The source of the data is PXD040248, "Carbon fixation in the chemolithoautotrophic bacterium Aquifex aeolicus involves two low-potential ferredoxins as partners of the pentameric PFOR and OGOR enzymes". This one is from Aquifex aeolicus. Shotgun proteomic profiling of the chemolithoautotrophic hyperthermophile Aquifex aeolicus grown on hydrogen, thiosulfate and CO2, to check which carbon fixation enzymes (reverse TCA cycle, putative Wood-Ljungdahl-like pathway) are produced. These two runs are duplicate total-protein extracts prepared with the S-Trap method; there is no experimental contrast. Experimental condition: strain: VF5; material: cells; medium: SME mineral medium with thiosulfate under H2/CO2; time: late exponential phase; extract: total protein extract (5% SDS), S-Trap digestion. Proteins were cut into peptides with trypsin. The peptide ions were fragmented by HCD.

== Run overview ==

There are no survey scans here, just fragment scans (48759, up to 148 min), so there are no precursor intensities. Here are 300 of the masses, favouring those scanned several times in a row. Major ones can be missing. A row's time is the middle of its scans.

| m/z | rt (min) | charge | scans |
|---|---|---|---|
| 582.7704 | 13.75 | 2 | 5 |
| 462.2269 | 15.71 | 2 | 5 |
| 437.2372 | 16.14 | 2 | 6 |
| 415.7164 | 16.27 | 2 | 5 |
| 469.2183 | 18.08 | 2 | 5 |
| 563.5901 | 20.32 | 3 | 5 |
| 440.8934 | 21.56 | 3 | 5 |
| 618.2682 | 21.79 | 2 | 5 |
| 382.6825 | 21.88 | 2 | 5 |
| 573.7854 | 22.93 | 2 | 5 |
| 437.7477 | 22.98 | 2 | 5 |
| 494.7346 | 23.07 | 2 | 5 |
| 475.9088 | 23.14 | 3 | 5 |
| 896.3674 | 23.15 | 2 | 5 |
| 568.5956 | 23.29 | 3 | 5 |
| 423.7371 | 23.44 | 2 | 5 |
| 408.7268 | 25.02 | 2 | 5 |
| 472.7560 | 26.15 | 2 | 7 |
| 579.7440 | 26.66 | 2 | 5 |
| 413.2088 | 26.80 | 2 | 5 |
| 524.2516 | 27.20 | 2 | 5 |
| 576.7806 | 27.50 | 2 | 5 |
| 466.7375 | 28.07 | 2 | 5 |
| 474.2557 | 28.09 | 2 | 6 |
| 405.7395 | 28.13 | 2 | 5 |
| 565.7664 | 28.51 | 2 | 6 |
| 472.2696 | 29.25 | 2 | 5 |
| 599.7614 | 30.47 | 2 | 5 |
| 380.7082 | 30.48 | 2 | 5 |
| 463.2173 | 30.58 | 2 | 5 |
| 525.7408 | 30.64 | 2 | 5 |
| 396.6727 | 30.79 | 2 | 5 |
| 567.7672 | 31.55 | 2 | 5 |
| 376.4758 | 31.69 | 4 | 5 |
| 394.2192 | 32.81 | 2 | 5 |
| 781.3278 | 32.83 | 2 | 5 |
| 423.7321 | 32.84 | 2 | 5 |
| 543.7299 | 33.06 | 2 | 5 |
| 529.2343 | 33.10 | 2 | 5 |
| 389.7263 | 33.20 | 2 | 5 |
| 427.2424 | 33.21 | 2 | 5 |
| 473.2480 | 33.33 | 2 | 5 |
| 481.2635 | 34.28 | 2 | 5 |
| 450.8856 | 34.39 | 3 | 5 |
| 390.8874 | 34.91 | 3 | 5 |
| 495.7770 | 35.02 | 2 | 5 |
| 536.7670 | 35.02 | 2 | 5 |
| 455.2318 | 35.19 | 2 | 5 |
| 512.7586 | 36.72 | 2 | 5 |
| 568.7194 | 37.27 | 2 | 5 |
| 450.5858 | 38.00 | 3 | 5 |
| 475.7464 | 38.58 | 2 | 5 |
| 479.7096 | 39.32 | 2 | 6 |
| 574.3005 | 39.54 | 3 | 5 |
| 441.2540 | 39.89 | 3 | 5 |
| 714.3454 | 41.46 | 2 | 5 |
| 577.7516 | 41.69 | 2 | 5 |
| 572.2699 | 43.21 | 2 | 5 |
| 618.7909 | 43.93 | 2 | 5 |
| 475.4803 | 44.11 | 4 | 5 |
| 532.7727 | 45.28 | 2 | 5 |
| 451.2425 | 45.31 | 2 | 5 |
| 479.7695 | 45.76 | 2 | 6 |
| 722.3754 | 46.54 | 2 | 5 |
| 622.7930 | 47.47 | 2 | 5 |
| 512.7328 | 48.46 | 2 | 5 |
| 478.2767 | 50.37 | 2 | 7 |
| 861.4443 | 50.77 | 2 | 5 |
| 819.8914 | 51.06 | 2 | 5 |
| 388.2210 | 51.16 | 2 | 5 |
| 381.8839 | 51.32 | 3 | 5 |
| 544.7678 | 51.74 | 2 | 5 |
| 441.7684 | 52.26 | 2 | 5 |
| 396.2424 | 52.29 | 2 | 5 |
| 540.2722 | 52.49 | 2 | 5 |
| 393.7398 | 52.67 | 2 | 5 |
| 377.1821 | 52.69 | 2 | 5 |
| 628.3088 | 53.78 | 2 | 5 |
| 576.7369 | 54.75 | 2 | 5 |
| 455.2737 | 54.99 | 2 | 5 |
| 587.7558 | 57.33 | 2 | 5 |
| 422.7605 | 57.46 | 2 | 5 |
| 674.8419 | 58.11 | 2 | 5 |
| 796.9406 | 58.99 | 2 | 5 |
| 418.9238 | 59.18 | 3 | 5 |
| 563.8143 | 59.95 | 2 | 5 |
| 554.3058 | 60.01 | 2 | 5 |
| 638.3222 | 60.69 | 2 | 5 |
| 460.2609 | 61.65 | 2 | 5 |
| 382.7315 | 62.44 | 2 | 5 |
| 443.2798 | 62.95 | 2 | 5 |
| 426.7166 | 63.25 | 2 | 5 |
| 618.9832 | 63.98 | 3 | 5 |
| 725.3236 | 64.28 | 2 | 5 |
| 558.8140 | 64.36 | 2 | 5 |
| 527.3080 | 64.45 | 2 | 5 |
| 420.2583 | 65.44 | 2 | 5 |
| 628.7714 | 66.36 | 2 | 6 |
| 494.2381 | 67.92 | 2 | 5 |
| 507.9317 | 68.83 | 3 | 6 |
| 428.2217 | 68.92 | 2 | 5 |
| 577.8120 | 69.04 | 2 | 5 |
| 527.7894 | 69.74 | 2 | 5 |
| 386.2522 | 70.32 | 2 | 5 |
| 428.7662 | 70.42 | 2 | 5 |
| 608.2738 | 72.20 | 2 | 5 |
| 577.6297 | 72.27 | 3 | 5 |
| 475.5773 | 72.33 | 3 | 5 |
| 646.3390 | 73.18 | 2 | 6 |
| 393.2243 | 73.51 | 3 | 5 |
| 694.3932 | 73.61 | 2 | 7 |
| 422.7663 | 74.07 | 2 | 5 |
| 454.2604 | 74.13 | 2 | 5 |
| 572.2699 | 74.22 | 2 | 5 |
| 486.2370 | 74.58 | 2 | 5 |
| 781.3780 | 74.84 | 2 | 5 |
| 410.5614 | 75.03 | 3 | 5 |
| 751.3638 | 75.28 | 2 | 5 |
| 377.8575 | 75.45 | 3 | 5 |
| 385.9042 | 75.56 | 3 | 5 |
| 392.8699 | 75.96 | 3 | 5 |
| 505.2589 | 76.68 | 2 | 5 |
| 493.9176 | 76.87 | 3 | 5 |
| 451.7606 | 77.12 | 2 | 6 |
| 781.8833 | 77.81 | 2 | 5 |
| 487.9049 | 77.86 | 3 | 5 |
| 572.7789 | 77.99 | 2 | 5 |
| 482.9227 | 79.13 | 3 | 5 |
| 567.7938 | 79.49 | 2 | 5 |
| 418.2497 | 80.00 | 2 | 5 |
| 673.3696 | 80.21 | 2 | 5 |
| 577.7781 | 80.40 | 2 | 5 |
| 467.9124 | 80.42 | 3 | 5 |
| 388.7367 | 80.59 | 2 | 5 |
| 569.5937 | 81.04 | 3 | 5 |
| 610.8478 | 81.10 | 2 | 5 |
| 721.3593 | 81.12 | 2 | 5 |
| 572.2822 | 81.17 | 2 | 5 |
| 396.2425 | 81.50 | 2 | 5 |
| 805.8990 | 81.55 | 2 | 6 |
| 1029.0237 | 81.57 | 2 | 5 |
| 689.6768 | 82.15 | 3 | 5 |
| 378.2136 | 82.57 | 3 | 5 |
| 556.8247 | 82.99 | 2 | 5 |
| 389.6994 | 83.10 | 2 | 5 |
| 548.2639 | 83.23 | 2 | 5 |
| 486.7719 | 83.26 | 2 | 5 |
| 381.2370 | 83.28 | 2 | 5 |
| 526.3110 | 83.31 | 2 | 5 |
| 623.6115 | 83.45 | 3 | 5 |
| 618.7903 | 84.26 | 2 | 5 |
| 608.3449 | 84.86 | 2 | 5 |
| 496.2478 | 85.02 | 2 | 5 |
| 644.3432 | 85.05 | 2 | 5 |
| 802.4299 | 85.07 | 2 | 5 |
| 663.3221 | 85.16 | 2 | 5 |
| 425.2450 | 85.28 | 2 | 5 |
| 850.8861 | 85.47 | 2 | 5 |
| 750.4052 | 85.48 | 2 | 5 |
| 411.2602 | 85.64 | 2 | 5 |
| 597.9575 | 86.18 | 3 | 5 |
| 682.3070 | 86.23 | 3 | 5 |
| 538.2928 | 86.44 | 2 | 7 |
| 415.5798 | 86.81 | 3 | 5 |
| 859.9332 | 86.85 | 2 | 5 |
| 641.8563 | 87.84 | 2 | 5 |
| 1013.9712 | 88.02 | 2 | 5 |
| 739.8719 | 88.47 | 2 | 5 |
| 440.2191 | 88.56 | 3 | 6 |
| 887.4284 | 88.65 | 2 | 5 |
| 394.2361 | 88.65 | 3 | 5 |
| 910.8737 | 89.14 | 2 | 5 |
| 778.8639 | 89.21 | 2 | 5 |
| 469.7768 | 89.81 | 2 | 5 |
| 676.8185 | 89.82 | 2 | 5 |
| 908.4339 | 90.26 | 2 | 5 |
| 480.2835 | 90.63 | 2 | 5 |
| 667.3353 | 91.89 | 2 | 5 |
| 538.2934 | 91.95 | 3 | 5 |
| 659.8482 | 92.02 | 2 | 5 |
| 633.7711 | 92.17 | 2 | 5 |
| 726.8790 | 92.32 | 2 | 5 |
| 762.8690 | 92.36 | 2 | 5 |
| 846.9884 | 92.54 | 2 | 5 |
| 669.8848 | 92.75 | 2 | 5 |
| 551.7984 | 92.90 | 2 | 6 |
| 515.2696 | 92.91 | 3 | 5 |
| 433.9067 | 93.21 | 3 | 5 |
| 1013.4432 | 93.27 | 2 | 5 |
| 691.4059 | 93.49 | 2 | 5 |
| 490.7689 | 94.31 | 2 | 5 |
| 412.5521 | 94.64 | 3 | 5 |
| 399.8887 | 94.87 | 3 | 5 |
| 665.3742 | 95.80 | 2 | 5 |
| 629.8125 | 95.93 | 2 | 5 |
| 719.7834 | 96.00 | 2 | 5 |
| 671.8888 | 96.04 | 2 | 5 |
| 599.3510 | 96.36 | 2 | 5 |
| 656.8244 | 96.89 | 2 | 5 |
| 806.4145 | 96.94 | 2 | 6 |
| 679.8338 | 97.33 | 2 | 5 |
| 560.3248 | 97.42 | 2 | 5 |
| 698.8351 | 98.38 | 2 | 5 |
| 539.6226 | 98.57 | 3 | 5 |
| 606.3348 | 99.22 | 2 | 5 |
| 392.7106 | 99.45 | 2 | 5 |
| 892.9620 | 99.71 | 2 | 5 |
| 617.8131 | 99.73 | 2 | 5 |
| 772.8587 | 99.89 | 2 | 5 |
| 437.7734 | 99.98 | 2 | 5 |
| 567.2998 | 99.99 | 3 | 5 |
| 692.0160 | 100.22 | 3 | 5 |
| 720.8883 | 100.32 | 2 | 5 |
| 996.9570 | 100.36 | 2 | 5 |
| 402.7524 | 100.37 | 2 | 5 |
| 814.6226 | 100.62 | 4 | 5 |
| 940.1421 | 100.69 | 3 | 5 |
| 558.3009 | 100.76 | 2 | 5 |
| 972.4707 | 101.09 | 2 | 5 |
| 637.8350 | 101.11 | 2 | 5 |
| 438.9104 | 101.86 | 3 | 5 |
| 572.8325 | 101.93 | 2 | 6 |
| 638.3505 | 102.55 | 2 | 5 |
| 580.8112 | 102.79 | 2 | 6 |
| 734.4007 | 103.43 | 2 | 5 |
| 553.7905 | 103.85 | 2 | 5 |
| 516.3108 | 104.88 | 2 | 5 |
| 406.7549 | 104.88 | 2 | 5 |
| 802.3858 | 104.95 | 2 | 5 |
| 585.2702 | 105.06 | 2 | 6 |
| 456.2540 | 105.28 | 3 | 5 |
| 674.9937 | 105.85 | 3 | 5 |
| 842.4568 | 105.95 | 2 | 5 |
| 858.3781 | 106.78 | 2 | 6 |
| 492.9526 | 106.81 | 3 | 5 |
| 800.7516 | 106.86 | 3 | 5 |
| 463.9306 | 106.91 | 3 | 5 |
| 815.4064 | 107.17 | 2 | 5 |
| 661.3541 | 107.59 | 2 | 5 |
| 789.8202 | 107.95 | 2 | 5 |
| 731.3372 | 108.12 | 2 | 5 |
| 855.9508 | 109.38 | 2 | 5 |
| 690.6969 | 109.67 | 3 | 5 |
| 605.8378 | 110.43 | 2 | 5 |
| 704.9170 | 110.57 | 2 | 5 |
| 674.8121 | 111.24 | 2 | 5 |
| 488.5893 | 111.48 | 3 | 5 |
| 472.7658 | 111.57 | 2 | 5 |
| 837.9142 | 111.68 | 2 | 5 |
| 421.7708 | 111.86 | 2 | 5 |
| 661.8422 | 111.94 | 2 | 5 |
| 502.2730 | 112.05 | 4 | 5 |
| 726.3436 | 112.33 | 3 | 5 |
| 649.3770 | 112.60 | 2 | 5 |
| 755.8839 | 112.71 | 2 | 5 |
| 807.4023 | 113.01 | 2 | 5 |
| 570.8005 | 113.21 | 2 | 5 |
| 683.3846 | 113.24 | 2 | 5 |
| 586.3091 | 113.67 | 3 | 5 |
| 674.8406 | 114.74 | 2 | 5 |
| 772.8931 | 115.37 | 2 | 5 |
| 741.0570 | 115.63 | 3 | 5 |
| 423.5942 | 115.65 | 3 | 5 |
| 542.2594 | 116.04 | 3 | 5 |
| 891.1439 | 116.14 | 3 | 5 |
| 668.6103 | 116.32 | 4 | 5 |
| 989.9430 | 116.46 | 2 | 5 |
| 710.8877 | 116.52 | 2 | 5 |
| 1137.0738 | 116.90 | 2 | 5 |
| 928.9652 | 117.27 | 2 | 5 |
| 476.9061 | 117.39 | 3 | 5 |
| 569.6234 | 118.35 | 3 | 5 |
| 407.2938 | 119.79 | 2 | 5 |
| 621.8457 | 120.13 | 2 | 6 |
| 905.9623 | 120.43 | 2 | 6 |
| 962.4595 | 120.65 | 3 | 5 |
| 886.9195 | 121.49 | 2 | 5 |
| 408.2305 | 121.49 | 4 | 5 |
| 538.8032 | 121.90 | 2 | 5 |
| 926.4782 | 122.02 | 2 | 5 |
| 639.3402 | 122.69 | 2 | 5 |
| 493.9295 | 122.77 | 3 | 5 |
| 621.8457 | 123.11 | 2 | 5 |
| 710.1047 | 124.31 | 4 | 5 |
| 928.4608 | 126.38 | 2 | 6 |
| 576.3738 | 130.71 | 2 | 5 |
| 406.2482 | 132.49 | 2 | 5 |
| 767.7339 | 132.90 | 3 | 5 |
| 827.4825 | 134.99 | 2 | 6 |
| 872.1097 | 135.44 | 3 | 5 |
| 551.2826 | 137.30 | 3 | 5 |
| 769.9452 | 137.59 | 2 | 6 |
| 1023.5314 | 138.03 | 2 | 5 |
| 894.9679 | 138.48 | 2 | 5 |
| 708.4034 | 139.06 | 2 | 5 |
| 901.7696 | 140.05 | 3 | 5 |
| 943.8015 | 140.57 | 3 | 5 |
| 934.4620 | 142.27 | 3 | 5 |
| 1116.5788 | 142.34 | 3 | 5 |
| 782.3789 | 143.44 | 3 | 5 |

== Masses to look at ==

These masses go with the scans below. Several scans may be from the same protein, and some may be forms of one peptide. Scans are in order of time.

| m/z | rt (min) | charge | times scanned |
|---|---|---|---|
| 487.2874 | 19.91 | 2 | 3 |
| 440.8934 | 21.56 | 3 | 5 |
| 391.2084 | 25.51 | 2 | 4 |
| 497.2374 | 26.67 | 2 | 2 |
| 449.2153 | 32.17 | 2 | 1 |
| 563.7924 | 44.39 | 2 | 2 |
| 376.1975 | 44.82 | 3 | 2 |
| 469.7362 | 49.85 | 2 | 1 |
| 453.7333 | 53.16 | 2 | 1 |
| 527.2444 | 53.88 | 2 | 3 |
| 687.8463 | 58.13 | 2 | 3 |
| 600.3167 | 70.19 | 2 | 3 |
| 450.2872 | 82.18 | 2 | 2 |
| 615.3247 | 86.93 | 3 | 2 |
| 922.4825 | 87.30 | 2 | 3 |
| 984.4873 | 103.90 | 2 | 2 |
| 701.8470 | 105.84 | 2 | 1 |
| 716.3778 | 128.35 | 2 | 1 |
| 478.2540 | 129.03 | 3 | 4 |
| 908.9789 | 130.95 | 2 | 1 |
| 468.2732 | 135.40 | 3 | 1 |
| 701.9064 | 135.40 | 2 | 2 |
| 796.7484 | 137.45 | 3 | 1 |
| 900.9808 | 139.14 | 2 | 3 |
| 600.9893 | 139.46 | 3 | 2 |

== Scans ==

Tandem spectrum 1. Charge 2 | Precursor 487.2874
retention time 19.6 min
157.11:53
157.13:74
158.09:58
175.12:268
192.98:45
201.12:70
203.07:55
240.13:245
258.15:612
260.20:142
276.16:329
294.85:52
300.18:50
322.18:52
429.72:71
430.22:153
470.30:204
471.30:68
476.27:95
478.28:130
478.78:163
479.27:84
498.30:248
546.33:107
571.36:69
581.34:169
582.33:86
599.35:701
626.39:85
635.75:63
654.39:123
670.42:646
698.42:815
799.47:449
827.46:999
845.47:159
Candidates, best first:
1. RVLETVEK	98%
From: Inosine-5'-monophosphate dehydrogenase (guaB, O67820)
Ions assigned:
276.16  y2 +EK
476.27  y4 +TV
498.30  b4
599.35  b5 +T
300.18  b5 2+
698.42  b6 +V
827.46  b7 +E
258.15  y2-H2O
581.34  b5-H2O
571.36  a5
670.42  a6
799.47  a7
478.28  precursor-H2O 2+
478.78  precursor-NH3 2+
201.12  internal-TV

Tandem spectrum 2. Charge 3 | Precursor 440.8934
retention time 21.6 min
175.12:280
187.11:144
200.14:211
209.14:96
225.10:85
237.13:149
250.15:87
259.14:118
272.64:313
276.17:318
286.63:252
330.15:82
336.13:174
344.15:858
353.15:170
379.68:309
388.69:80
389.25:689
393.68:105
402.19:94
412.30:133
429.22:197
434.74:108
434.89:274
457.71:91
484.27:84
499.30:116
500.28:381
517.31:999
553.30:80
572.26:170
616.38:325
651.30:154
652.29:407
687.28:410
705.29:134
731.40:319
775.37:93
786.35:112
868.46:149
Candidates, best first:
1. ESHVHDVQITR	99%
From: Inosine-5'-monophosphate dehydrogenase (guaB, O67820)
Ions assigned:
175.12  y1 +R
276.17  y2 +T
389.25  y3 +I
517.31  y4 +Q
616.38  y5 +V
731.40  y6 +D
868.46  y7 +H
434.74  y7 2+
484.27  y8 2+ +V
705.29  b6
353.15  b6 2+
259.14  y2-NH3
499.30  y4-H2O
500.28  y4-NH3
250.15  y4-H2O 2+
336.13  b3-H2O
572.26  b5-H2O
286.63  b5-H2O 2+
687.28  b6-H2O
344.15  b6-H2O 2+
786.35  b7-H2O
393.68  b7-H2O 2+
457.71  b8-H2O 2+
434.89  precursor-H2O 3+
209.14  internal-HV-CO
225.10  internal-SH
237.13  internal-HV

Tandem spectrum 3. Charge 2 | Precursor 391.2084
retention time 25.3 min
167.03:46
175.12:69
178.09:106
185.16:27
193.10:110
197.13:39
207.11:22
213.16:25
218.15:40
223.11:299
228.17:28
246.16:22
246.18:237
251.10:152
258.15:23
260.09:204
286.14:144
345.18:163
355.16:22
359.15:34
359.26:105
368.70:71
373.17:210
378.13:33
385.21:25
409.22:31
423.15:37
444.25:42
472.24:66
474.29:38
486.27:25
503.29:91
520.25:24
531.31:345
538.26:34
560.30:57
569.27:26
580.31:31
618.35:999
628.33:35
Candidates, best first:
1. YSGDIVK	99%
From: Inosine-5'-monophosphate dehydrogenase (guaB, O67820)
Ions assigned:
246.18  y2 +VK
359.26  y3 +I
474.29  y4 +D
531.31  y5 +G
618.35  y6 +S
251.10  b2 +YS
423.15  b4 +GD
228.17  y2-H2O
223.11  a2
185.16  internal-IV-CO
213.16  internal-IV
260.09  internal-SGD
286.14  internal-GDI
373.17  internal-SGDI
385.21  internal-GDIV

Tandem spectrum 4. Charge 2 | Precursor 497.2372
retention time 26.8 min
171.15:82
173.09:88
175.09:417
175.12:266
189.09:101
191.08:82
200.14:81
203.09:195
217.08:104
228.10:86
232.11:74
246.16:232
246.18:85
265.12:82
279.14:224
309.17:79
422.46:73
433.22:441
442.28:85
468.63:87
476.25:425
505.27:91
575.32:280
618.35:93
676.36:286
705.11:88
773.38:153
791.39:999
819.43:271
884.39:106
Candidates, best first:
1. AMDTVTEAR	99%
From: Inosine-5'-monophosphate dehydrogenase (guaB, O67820)
Ions assigned:
175.12  y1 +R
246.16  y2 +A
476.25  y4 +TE
575.32  y5 +V
676.36  y6 +T
791.39  y7 +D
203.09  b2 +AM
773.38  y7-H2O
175.09  a2
189.09  internal-DT-CO
217.08  internal-DT

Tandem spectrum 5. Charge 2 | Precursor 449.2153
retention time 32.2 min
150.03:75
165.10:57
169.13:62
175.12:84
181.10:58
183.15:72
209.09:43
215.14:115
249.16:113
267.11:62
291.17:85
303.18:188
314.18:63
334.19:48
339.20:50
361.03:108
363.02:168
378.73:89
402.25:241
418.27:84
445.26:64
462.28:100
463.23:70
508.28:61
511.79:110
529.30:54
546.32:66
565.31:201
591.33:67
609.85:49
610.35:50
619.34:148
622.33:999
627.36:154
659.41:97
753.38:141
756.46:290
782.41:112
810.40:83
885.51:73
Candidates, best first:
1. SGMGYVGAR	99%
From: Inosine-5'-monophosphate dehydrogenase (guaB, O67820)
Ions assigned:
175.12  y1 +R
303.18  y3 +GA
402.25  y4 +V
565.31  y5 +Y
622.33  y6 +G
753.38  y7 +M
810.40  y8 +G
Apparently also in the isolation window: KPVHEPLQTGIK (3+), giving y4 418.27, b4 462.28, y5 546.32, b5 591.33, y6 659.41, y7 756.46, y8 885.51

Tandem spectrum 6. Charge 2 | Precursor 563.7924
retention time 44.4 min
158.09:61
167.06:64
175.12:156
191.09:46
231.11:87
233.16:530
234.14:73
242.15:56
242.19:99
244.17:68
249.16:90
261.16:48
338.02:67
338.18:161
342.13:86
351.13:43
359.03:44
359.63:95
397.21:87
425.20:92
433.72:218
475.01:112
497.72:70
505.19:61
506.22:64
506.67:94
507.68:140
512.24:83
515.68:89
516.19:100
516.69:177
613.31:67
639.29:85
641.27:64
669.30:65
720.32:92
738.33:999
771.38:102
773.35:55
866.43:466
Candidates, best first:
1. FIKPEDYSK	99%
From: Inosine-5'-monophosphate dehydrogenase (guaB, O67820)
Ions assigned:
234.14  y2 +SK
397.21  y3 +Y
512.24  y4 +D
641.27  y5 +E
738.33  y6 +P
866.43  y7 +K
433.72  y7 2+
261.16  b2 +FI
720.32  y6-H2O
425.20  y7-NH3 2+
233.16  a2
242.19  internal-IK
342.13  internal-PED

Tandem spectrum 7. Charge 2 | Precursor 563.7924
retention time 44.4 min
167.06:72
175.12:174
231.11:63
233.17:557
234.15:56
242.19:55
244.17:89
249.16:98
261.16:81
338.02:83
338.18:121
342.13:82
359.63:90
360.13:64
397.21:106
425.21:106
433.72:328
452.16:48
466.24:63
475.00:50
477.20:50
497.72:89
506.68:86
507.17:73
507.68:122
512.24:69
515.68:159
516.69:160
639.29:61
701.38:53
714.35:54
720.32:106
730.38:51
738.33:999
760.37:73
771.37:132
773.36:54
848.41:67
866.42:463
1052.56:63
The same precursor as scan 6 and at about the same time. Recurring here: scan 6's b2, y2, y3, y4, y6, y7 and y7 2+.
Candidates, best first:
1. FIKPEDYSK	99%
From: Inosine-5'-monophosphate dehydrogenase (guaB, O67820)
Ions assigned:
234.15  y2 +SK
397.21  y3 +Y
512.24  y4 +D
738.33  y6 +PE
866.42  y7 +K
433.72  y7 2+
261.16  b2 +FI
730.38  b6
720.32  y6-H2O
848.41  y7-H2O
425.21  y7-NH3 2+
233.17  a2
242.19  internal-IK
342.13  internal-PED

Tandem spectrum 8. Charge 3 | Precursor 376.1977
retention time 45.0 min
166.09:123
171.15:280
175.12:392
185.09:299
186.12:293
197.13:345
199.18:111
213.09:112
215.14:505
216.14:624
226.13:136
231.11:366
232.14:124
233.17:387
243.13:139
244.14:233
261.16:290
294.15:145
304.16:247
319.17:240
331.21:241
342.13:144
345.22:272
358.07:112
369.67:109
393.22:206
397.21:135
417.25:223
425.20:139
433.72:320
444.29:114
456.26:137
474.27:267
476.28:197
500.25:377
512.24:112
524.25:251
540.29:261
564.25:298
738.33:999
Same neutral mass as scan 6, at another charge. Shared peaks include that scan's y3, y4, y6 and y7 2+.
Candidates, best first:
1. FIKPEDYSK	98%
From: Inosine-5'-monophosphate dehydrogenase (guaB, O67820)
Ions assigned:
397.21  y3 +YSK
512.24  y4 +D
738.33  y6 +PE
369.67  y6 2+
433.72  y7 2+ +K
425.20  y7-NH3 2+
186.12  b3-H2O 2+
233.17  a2
342.13  internal-PED

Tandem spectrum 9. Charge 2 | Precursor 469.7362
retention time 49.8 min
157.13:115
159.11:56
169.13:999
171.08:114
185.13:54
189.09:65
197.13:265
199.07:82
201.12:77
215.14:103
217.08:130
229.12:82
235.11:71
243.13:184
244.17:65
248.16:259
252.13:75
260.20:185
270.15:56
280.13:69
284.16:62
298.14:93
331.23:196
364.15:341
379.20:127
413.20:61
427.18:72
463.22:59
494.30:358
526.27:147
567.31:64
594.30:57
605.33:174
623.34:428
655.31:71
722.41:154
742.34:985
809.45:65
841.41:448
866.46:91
Candidates, best first:
1. PVSEFMTK	99%
From: Inosine-5'-monophosphate dehydrogenase (guaB, O67820)
Ions assigned:
248.16  y2 +TK
379.20  y3 +M
526.27  y4 +F
655.31  y5 +E
742.34  y6 +S
841.41  y7 +V
197.13  b2 +PV
284.16  b3 +S
413.20  b4 +E
169.13  a2
189.09  internal-SE-CO
199.07  internal-SE-H2O
217.08  internal-SE
364.15  internal-SEF
463.22  internal-VSEF

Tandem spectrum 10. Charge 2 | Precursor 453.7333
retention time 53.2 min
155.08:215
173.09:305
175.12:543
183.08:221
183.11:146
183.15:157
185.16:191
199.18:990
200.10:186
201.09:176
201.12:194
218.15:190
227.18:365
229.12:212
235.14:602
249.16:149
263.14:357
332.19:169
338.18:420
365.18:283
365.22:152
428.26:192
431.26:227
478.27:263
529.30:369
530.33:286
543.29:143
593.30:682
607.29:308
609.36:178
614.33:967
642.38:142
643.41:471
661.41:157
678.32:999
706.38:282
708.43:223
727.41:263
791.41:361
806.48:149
Candidates, best first:
1. EALDIM[Oxidation]AK	99%
From: Inosine-5'-monophosphate dehydrogenase (guaB, O67820)
Ions assigned:
218.15  y2 +AK
365.18  y3 +M[Oxidation]
478.27  y4 +I
593.30  y5 +D
706.38  y6 +L
201.09  b2 +EA
201.12  y2-NH3
529.30  y5-CH4SO
642.38  y6-CH4SO
183.08  b2-H2O
173.09  a2

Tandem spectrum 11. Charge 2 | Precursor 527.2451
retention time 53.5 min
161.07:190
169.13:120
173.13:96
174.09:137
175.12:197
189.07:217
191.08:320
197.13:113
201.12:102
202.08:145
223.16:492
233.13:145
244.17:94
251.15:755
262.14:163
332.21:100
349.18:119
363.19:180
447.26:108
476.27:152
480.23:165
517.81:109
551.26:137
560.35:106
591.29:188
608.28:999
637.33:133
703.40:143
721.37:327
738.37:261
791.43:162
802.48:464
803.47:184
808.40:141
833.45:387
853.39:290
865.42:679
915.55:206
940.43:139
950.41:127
Candidates, best first:
1. GMGSLGAMSSR	99%
From: Inosine-5'-monophosphate dehydrogenase (guaB, O67820)
Ions assigned:
175.12  y1 +R
480.23  y4 +MSS
551.26  y5 +A
608.28  y6 +G
721.37  y7 +L
808.40  y8 +S
865.42  y9 +G
189.07  b2 +GM
161.07  a2

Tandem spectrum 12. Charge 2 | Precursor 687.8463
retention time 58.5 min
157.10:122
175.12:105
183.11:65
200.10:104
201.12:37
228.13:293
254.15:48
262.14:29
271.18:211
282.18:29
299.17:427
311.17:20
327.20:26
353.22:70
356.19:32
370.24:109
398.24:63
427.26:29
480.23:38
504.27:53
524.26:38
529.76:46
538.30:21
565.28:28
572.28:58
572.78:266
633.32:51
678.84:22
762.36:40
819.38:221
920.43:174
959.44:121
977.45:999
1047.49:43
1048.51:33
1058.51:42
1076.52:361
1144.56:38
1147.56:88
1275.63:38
Candidates, best first:
1. VGAAVGTGEETLDR	99%
From: Inosine-5'-monophosphate dehydrogenase (guaB, O67820)
Ions assigned:
175.12  y1 +R
504.27  y4 +TLD
633.32  y5 +E
762.36  y6 +E
819.38  y7 +G
920.43  y8 +T
977.45  y9 +G
1076.52  y10 +V
1147.56  y11 +A
157.10  b2 +VG
228.13  b3 +A
299.17  b4 +A
398.24  b5 +V
959.44  y9-H2O
480.23  y9-H2O 2+
1058.51  y10-H2O
529.76  y10-H2O 2+
565.28  y11-H2O 2+
538.30  b7-H2O
271.18  a4
370.24  a5
678.84  precursor-H2O 2+
200.10  internal-GAA

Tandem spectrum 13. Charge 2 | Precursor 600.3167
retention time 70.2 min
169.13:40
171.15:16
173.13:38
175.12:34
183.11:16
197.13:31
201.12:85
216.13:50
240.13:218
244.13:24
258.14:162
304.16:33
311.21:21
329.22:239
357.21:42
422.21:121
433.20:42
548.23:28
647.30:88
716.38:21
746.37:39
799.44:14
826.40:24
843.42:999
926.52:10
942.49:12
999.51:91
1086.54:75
Candidates, best first:
1. ISGVPVVDEER	99%
From: Inosine-5'-monophosphate dehydrogenase (guaB, O67820)
Ions assigned:
175.12  y1 +R
304.16  y2 +E
433.20  y3 +E
548.23  y4 +D
647.30  y5 +V
746.37  y6 +V
843.42  y7 +P
422.21  y7 2+
942.49  y8 +V
999.51  y9 +G
1086.54  y10 +S
201.12  b2 +IS
258.14  b3 +G
357.21  b4 +V
826.40  y7-NH3
183.11  b2-H2O
240.13  b3-H2O
173.13  a2
329.22  a4
169.13  internal-VP-CO
197.13  internal-VP
244.13  internal-SGV

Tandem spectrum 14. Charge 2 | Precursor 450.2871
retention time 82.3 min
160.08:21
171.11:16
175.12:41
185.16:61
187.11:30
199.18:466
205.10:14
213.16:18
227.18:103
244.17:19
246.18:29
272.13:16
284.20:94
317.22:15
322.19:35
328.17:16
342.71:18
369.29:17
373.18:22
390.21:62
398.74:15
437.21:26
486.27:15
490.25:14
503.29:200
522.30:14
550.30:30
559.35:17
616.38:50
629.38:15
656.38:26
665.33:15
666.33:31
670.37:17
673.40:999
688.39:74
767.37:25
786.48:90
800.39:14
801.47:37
Candidates, best first:
1. LIGILTNR	99%
From: Inosine-5'-monophosphate dehydrogenase (guaB, O67820)
Ions assigned:
175.12  y1 +R
390.21  y3 +TN
503.29  y4 +L
616.38  y5 +I
673.40  y6 +G
786.48  y7 +I
227.18  b2 +LI
284.20  b3 +G
272.13  y2-NH3
373.18  y3-NH3
486.27  y4-NH3
656.38  y6-NH3
199.18  a2
171.11  internal-IG

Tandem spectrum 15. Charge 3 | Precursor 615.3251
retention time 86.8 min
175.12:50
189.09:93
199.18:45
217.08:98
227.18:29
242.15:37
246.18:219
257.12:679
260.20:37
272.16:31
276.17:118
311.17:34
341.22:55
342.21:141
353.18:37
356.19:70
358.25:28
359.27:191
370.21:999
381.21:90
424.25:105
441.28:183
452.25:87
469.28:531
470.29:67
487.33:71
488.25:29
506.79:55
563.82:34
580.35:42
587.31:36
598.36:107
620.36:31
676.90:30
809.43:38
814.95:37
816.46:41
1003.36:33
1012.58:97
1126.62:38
Candidates, best first:
1. SESGMIINPVTVKPDTR	90%
From: Inosine-5'-monophosphate dehydrogenase (guaB, O67820)
Ions assigned:
175.12  y1 +R
276.17  y2 +T
488.25  y4 +PD
816.46  y7 +TVK
1012.58  y9 +PV
506.79  y9 2+
1126.62  y10 +N
563.82  y10 2+
620.36  y11 2+ +I
676.90  y12 2+ +I
217.08  b2 +SE
189.09  a2

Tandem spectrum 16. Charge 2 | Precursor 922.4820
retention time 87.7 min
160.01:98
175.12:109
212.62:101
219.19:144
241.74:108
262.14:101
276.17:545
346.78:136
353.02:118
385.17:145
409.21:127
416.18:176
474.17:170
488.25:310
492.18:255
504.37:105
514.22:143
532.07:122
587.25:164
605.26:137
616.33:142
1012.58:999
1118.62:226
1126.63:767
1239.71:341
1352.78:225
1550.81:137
The same neutral mass as scan 15, at another charge. The peaks in common include that scan's y1, y2, y4, y9 and y10.
Candidates, best first:
1. SESGMIINPVTVKPDTR	99%
From: Inosine-5'-monophosphate dehydrogenase (guaB, O67820)
Ions assigned:
175.12  y1 +R
276.17  y2 +T
488.25  y4 +PD
616.33  y5 +K
1012.58  y9
1126.63  y10 +N
1239.71  y11 +I
1352.78  y12 +I
492.18  b5
605.26  b6 +I
474.17  b5-H2O
587.25  b6-H2O

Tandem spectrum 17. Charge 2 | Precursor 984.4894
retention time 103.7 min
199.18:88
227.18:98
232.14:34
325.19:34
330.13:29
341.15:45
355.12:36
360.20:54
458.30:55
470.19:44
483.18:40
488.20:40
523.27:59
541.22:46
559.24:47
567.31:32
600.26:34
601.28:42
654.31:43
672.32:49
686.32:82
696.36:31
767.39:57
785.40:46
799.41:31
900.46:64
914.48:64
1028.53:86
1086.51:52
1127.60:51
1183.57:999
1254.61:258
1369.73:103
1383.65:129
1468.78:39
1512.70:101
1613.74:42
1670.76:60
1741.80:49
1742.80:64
Candidates, best first:
1. LLAGTEEAPGETIYYQGR	99%
From: Inosine-5'-monophosphate dehydrogenase (guaB, O67820)
Ions assigned:
232.14  y2 +GR
360.20  y3 +Q
686.32  y5 +YY
799.41  y6 +I
900.46  y7 +T
1086.51  y9 +GE
1183.57  y10 +P
1254.61  y11 +A
1383.65  y12 +E
1512.70  y13 +E
1613.74  y14 +T
1670.76  y15 +G
1741.80  y16 +A
227.18  b2 +LL
785.40  b8
567.31  b6-H2O
696.36  b7-H2O
767.39  b8-H2O
199.18  a2
330.13  internal-EEA
1742.80  y16 isotope

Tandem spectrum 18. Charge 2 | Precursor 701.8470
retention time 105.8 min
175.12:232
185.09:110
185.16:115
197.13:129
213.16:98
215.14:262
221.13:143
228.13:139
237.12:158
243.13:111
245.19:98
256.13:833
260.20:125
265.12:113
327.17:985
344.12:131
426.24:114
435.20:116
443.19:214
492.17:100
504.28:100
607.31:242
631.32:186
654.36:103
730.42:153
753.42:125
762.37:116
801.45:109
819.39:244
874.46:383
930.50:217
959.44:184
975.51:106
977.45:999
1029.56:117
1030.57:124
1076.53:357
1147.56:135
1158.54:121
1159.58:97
Compared with scan 12, this peptide measures about 28.00 Da heavier. Recurring here: scan 12's y1, y4, y6, y7, y9, y10 and y11. Moved by the same mass: scan 12's b3 to 256.13, b4 to 327.17, b5 to 426.24.
Candidates, best first:
1. [Formyl]-VGAAVGTGEETLDR	90%
From: Inosine-5'-monophosphate dehydrogenase (guaB, O67820)
Ions assigned:
175.12  y1 +R
504.28  y4 +TLD
762.37  y6 +EE
819.39  y7 +G
977.45  y9 +GT
1076.53  y10 +V
1147.56  y11 +A
185.09  b2 +[Formyl]-VG
256.13  b3 +A
327.17  b4 +A
426.24  b5 +V
959.44  y9-H2O
228.13  a3
197.13  internal-TL-H2O
215.14  internal-TL

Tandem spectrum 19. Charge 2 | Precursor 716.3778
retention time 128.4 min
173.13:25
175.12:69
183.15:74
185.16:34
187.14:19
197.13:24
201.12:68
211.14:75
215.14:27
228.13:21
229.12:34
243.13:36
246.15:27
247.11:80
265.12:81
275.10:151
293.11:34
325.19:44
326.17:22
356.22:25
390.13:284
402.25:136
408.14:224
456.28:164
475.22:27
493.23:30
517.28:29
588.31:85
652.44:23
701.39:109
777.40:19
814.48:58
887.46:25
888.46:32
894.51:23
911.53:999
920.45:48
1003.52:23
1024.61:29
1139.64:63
Candidates, best first:
1. EYDIPIIADGGIR	99%
From: Inosine-5'-monophosphate dehydrogenase (guaB, O67820)
Ions assigned:
175.12  y1 +R
402.25  y4 +GGI
517.28  y5 +D
588.31  y6 +A
701.39  y7 +I
814.48  y8 +I
911.53  y9 +P
1024.61  y10 +I
1139.64  y11 +D
293.11  b2 +EY
408.14  b3 +D
894.51  y9-NH3
275.10  b2-H2O
390.13  b3-H2O
265.12  a2
183.15  internal-IP-CO
201.12  internal-DI-CO
211.14  internal-IP
228.13  internal-GGI
229.12  internal-DI
326.17  internal-DIP

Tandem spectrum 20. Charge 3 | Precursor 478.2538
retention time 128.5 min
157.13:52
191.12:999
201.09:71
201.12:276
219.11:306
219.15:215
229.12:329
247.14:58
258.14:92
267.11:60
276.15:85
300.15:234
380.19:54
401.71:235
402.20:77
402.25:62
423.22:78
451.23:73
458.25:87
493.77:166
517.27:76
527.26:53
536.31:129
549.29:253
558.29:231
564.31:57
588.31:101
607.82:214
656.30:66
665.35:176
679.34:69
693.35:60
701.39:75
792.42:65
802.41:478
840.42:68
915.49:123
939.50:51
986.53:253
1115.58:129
Candidates, best first:
1. EYDIPIIADGGIR as its M+1 isotope	70%
From: Inosine-5'-monophosphate dehydrogenase (guaB, O67820), if the peptide is right
Ions assigned:
402.25  y4
517.27  y5 +D
588.31  y6 +A
701.39  y7 +I
915.49  b8

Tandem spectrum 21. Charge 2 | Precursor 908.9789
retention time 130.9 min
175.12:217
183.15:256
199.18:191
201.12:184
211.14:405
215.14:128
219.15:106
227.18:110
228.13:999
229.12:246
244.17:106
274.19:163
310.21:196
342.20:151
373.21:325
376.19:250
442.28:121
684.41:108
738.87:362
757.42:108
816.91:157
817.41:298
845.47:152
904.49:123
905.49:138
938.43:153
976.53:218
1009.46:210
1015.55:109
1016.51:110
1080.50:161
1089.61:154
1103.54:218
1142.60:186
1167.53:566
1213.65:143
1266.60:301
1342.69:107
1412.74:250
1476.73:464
Candidates, best first:
1. LNIPIVSAAM[Oxidation]DTVTEAR	99%
From: Inosine-5'-monophosphate dehydrogenase (guaB, O67820)
Ions assigned:
175.12  y1 +R
938.43  y8
1009.46  y9 +A
1080.50  y10 +A
1167.53  y11 +S
1266.60  y12 +V
1476.73  y14 +PI
738.87  y14 2+
228.13  b2 +LN
1016.51  y10-CH4SO
1103.54  y11-CH4SO
1412.74  y14-CH4SO
310.21  internal-PIV

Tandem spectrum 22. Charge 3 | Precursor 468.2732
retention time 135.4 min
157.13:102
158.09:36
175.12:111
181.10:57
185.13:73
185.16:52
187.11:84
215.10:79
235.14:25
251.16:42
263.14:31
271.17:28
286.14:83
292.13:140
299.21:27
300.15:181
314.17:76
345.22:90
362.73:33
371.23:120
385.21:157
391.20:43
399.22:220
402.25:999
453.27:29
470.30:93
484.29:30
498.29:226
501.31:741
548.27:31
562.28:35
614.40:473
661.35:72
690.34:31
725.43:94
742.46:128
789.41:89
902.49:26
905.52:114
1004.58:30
Candidates, best first:
1. LADVVYQLVGGLR	99%
From: Inosine-5'-monophosphate dehydrogenase (guaB, O67820)
Ions assigned:
175.12  y1 +R
345.22  y3 +GL
402.25  y4 +G
501.31  y5 +V
251.16  y5 2+
614.40  y6 +L
742.46  y7 +Q
905.52  y8 +Y
1004.58  y9 +V
185.13  b2 +LA
300.15  b3 +D
399.22  b4 +V
498.29  b5 +V
661.35  b6 +Y
789.41  b7 +Q
902.49  b8 +L
158.09  y1-NH3
271.17  y2-NH3
484.29  y5-NH3
725.43  y7-NH3
157.13  a2
371.23  a4
470.30  a5
187.11  internal-DV-CO
215.10  internal-DV
235.14  internal-VY-CO
263.14  internal-VY
286.14  internal-ADV
292.13  internal-YQ
314.17  internal-DVV
391.20  internal-VYQ

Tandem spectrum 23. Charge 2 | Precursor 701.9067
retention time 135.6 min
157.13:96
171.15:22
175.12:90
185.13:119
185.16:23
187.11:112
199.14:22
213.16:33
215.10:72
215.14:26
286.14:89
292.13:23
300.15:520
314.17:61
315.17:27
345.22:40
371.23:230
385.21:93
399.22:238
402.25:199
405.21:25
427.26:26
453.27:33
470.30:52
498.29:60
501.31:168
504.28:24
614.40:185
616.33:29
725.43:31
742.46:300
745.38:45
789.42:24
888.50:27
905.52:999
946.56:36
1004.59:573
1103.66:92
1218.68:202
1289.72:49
The same neutral mass as scan 22, at another charge and at about the same time. Recurring here: scan 22's y1, y3, y4, y5, y6, y7, y8 and y9.
Candidates, best first:
1. LADVVYQLVGGLR	99%
From: Inosine-5'-monophosphate dehydrogenase (guaB, O67820)
Ions assigned:
175.12  y1 +R
345.22  y3 +GL
402.25  y4 +G
501.31  y5 +V
614.40  y6 +L
742.46  y7 +Q
905.52  y8 +Y
1004.59  y9 +V
1103.66  y10 +V
1218.68  y11 +D
1289.72  y12 +A
185.13  b2 +LA
300.15  b3 +D
399.22  b4 +V
498.29  b5 +V
789.42  b7 +YQ
725.43  y7-NH3
888.50  y8-NH3
157.13  a2
371.23  a4
470.30  a5
171.15  internal-VV-CO
185.16  internal-LV-CO
187.11  internal-DV-CO
199.14  internal-VV
213.16  internal-LV
215.10  internal-DV
286.14  internal-ADV
292.13  internal-YQ
314.17  internal-DVV
385.21  internal-ADVV
405.21  internal-YQL
504.28  internal-VYQL

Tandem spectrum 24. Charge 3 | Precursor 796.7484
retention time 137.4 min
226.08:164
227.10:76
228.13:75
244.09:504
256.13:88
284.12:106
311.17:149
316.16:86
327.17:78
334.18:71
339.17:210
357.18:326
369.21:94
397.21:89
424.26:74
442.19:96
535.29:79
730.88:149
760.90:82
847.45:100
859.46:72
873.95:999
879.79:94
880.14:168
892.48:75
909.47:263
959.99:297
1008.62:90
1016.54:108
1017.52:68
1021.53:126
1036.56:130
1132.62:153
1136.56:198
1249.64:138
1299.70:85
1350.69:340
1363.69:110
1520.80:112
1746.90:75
Candidates, best first:
1. ENLITAPEGITLDEAEEIFRK	99%
From: Inosine-5'-monophosphate dehydrogenase (guaB, O67820)
Ions assigned:
892.48  y7
1021.53  y8 +E
1136.56  y9 +D
1249.64  y10 +L
1350.69  y11 +T
1520.80  y13 +GI
760.90  y13 2+
1746.90  y15 +PE
873.95  y15 2+
909.47  y16 2+ +A
959.99  y17 2+ +T
1016.54  y18 2+ +I
244.09  b2 +EN
357.18  b3 +L
226.08  b2-H2O
339.17  b3-H2O
227.10  internal-PE
228.13  internal-NL
284.12  internal-PEG
397.21  internal-PEGI

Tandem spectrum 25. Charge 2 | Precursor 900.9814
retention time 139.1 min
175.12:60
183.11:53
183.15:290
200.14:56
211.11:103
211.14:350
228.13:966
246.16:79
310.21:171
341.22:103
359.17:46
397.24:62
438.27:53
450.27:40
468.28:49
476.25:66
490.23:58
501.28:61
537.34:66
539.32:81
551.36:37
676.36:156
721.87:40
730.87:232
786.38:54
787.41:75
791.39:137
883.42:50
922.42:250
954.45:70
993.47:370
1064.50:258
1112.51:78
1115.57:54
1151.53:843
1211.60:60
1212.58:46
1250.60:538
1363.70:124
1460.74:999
Compared with scan 21, this peptide measures about 15.99 Da lighter. Shared peaks include that scan's b2 and y1. Moved by the same mass: scan 21's y8 to 922.42, y9 to 993.47, y10 to 1064.50, y11 to 1151.53, y12 to 1250.60.
Candidates, best first:
1. LNIPIVSAAMDTVTEAR	99%
From: Inosine-5'-monophosphate dehydrogenase (guaB, O67820)
Ions assigned:
175.12  y1 +R
246.16  y2 +A
476.25  y4 +TE
676.36  y6 +TV
791.39  y7 +D
922.42  y8 +M
993.47  y9 +A
1064.50  y10 +A
1151.53  y11 +S
1250.60  y12 +V
1363.70  y13 +I
1460.74  y14 +P
730.87  y14 2+
787.41  y15 2+ +I
228.13  b2 +LN
341.22  b3 +I
438.27  b4 +P
551.36  b5 +I
721.87  y14-H2O 2+
211.11  b2-NH3
200.14  a2
183.15  internal-IP-CO
211.14  internal-IP
310.21  internal-PIV
397.24  internal-PIVS
468.28  internal-PIVSA
539.32  internal-PIVSAA

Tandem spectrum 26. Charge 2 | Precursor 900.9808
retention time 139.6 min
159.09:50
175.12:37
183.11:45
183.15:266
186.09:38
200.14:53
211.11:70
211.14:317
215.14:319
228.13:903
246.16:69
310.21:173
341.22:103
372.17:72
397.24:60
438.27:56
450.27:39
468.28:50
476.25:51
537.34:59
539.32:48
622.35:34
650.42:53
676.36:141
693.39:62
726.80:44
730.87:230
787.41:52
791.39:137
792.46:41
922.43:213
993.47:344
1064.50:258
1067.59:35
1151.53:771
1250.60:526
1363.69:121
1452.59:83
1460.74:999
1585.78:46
The same precursor as scan 25 and at about the same time. Shared peaks include that scan's y9, y10, y11, y12, y13, y14, y14 2+ and y15 2+.
Candidates, best first:
1. LNIPIVSAAMDTVTEAR	99%
From: Inosine-5'-monophosphate dehydrogenase (guaB, O67820)
Ions assigned:
175.12  y1 +R
246.16  y2 +A
476.25  y4 +TE
676.36  y6 +TV
791.39  y7 +D
922.43  y8 +M
993.47  y9 +A
1064.50  y10 +A
1151.53  y11 +S
1250.60  y12 +V
1363.69  y13 +I
1460.74  y14 +P
730.87  y14 2+
787.41  y15 2+ +I
228.13  b2 +LN
341.22  b3 +I
438.27  b4 +P
650.42  b6 +IV
211.11  b2-NH3
200.14  a2
183.15  internal-IP-CO
211.14  internal-IP
310.21  internal-PIV
397.24  internal-PIVS
468.28  internal-PIVSA
539.32  internal-PIVSAA
Apparently also in the isolation window: LFDGSYHEVDSSDIAFQVAGSLAFK (3+), giving y7 693.39, y8 792.46, y10 1067.59, b13 1452.59

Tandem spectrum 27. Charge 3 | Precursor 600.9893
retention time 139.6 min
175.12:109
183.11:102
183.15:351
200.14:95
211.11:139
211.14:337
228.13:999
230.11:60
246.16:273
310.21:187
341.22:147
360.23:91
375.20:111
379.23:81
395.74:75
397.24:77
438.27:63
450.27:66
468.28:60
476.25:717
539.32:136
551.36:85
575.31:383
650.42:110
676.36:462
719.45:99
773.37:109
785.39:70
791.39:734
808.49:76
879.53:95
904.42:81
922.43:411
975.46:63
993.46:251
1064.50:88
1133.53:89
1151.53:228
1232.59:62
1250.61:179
The same neutral mass as scan 26, at another charge and at about the same time. Recurring here: scan 26's y4, y6, y7, y8, y9, y10, y11 and y12.
Candidates, best first:
1. LNIPIVSAAMDTVTEAR	99%
From: Inosine-5'-monophosphate dehydrogenase (guaB, O67820)
Ions assigned:
175.12  y1 +R
246.16  y2 +A
375.20  y3 +E
476.25  y4 +T
575.31  y5 +V
676.36  y6 +T
791.39  y7 +D
922.43  y8 +M
993.46  y9 +A
1064.50  y10 +A
1151.53  y11 +S
1250.61  y12 +V
228.13  b2 +LN
341.22  b3 +I
438.27  b4 +P
551.36  b5 +I
650.42  b6 +V
808.49  b8 +SA
879.53  b9 +A
230.11  y4-NH3 2+
773.37  y7-H2O
904.42  y8-H2O
975.46  y9-H2O
1133.53  y11-H2O
1232.59  y12-H2O
211.11  b2-NH3
719.45  b7-H2O
200.14  a2
183.15  internal-IP-CO
211.14  internal-IP
310.21  internal-PIV
397.24  internal-PIVS
468.28  internal-PIVSA
539.32  internal-PIVSAA

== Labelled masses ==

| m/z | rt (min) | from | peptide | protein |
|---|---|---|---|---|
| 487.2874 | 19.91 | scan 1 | RVLETVEK | guaB |
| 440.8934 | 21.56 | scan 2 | ESHVHDVQITR | guaB |
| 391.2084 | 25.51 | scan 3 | YSGDIVK | guaB |
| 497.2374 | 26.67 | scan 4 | AMDTVTEAR | guaB |
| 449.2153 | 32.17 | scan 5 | SGMGYVGAR | guaB |
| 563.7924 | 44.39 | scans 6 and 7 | FIKPEDYSK | guaB |
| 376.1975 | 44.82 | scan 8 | FIKPEDYSK | guaB |
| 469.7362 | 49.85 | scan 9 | PVSEFMTK | guaB |
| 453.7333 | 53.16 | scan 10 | EALDIM[Oxidation]AK | guaB |
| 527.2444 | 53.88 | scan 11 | GMGSLGAMSSR | guaB |
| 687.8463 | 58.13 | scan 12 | VGAAVGTGEETLDR | guaB |
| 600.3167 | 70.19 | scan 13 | ISGVPVVDEER | guaB |
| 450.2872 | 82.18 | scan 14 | LIGILTNR | guaB |
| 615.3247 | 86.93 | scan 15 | SESGMIINPVTVKPDTR | guaB |
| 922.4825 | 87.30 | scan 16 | SESGMIINPVTVKPDTR | guaB |
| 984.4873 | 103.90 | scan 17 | LLAGTEEAPGETIYYQGR | guaB |
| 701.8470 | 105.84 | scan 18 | [Formyl]-VGAAVGTGEETLDR | guaB |
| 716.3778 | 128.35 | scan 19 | EYDIPIIADGGIR | guaB |
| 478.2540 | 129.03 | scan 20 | EYDIPIIADGGIR as its M+1 isotope (uncertain) | guaB, if the peptide is right |
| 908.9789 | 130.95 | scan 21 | LNIPIVSAAM[Oxidation]DTVTEAR | guaB |
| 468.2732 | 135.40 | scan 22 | LADVVYQLVGGLR | guaB |
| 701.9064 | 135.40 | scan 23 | LADVVYQLVGGLR | guaB |
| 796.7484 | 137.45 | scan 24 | ENLITAPEGITLDEAEEIFRK | guaB |
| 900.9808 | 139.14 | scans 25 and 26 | LNIPIVSAAMDTVTEAR | guaB |
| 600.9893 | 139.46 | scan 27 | LNIPIVSAAMDTVTEAR | guaB |

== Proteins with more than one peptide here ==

- Scans 1, 2, 3, 4, 5, 6, 7, 8, 9, 10, 11, 12, 13, 14, 15, 16, 17, 18, 19, 21, 22, 23, 24, 25, 26 and 27: 18 peptides of Inosine-5'-monophosphate dehydrogenase (guaB, O67820). These scans cover residues 43-59, 92-108, 111-118, 121-131, 133-140, 144-181, 224-237, 260-267, 334-353, 367-384, 391-401, 430-451 and 472-482 of its 490 residues. Scan 20 may belong here too.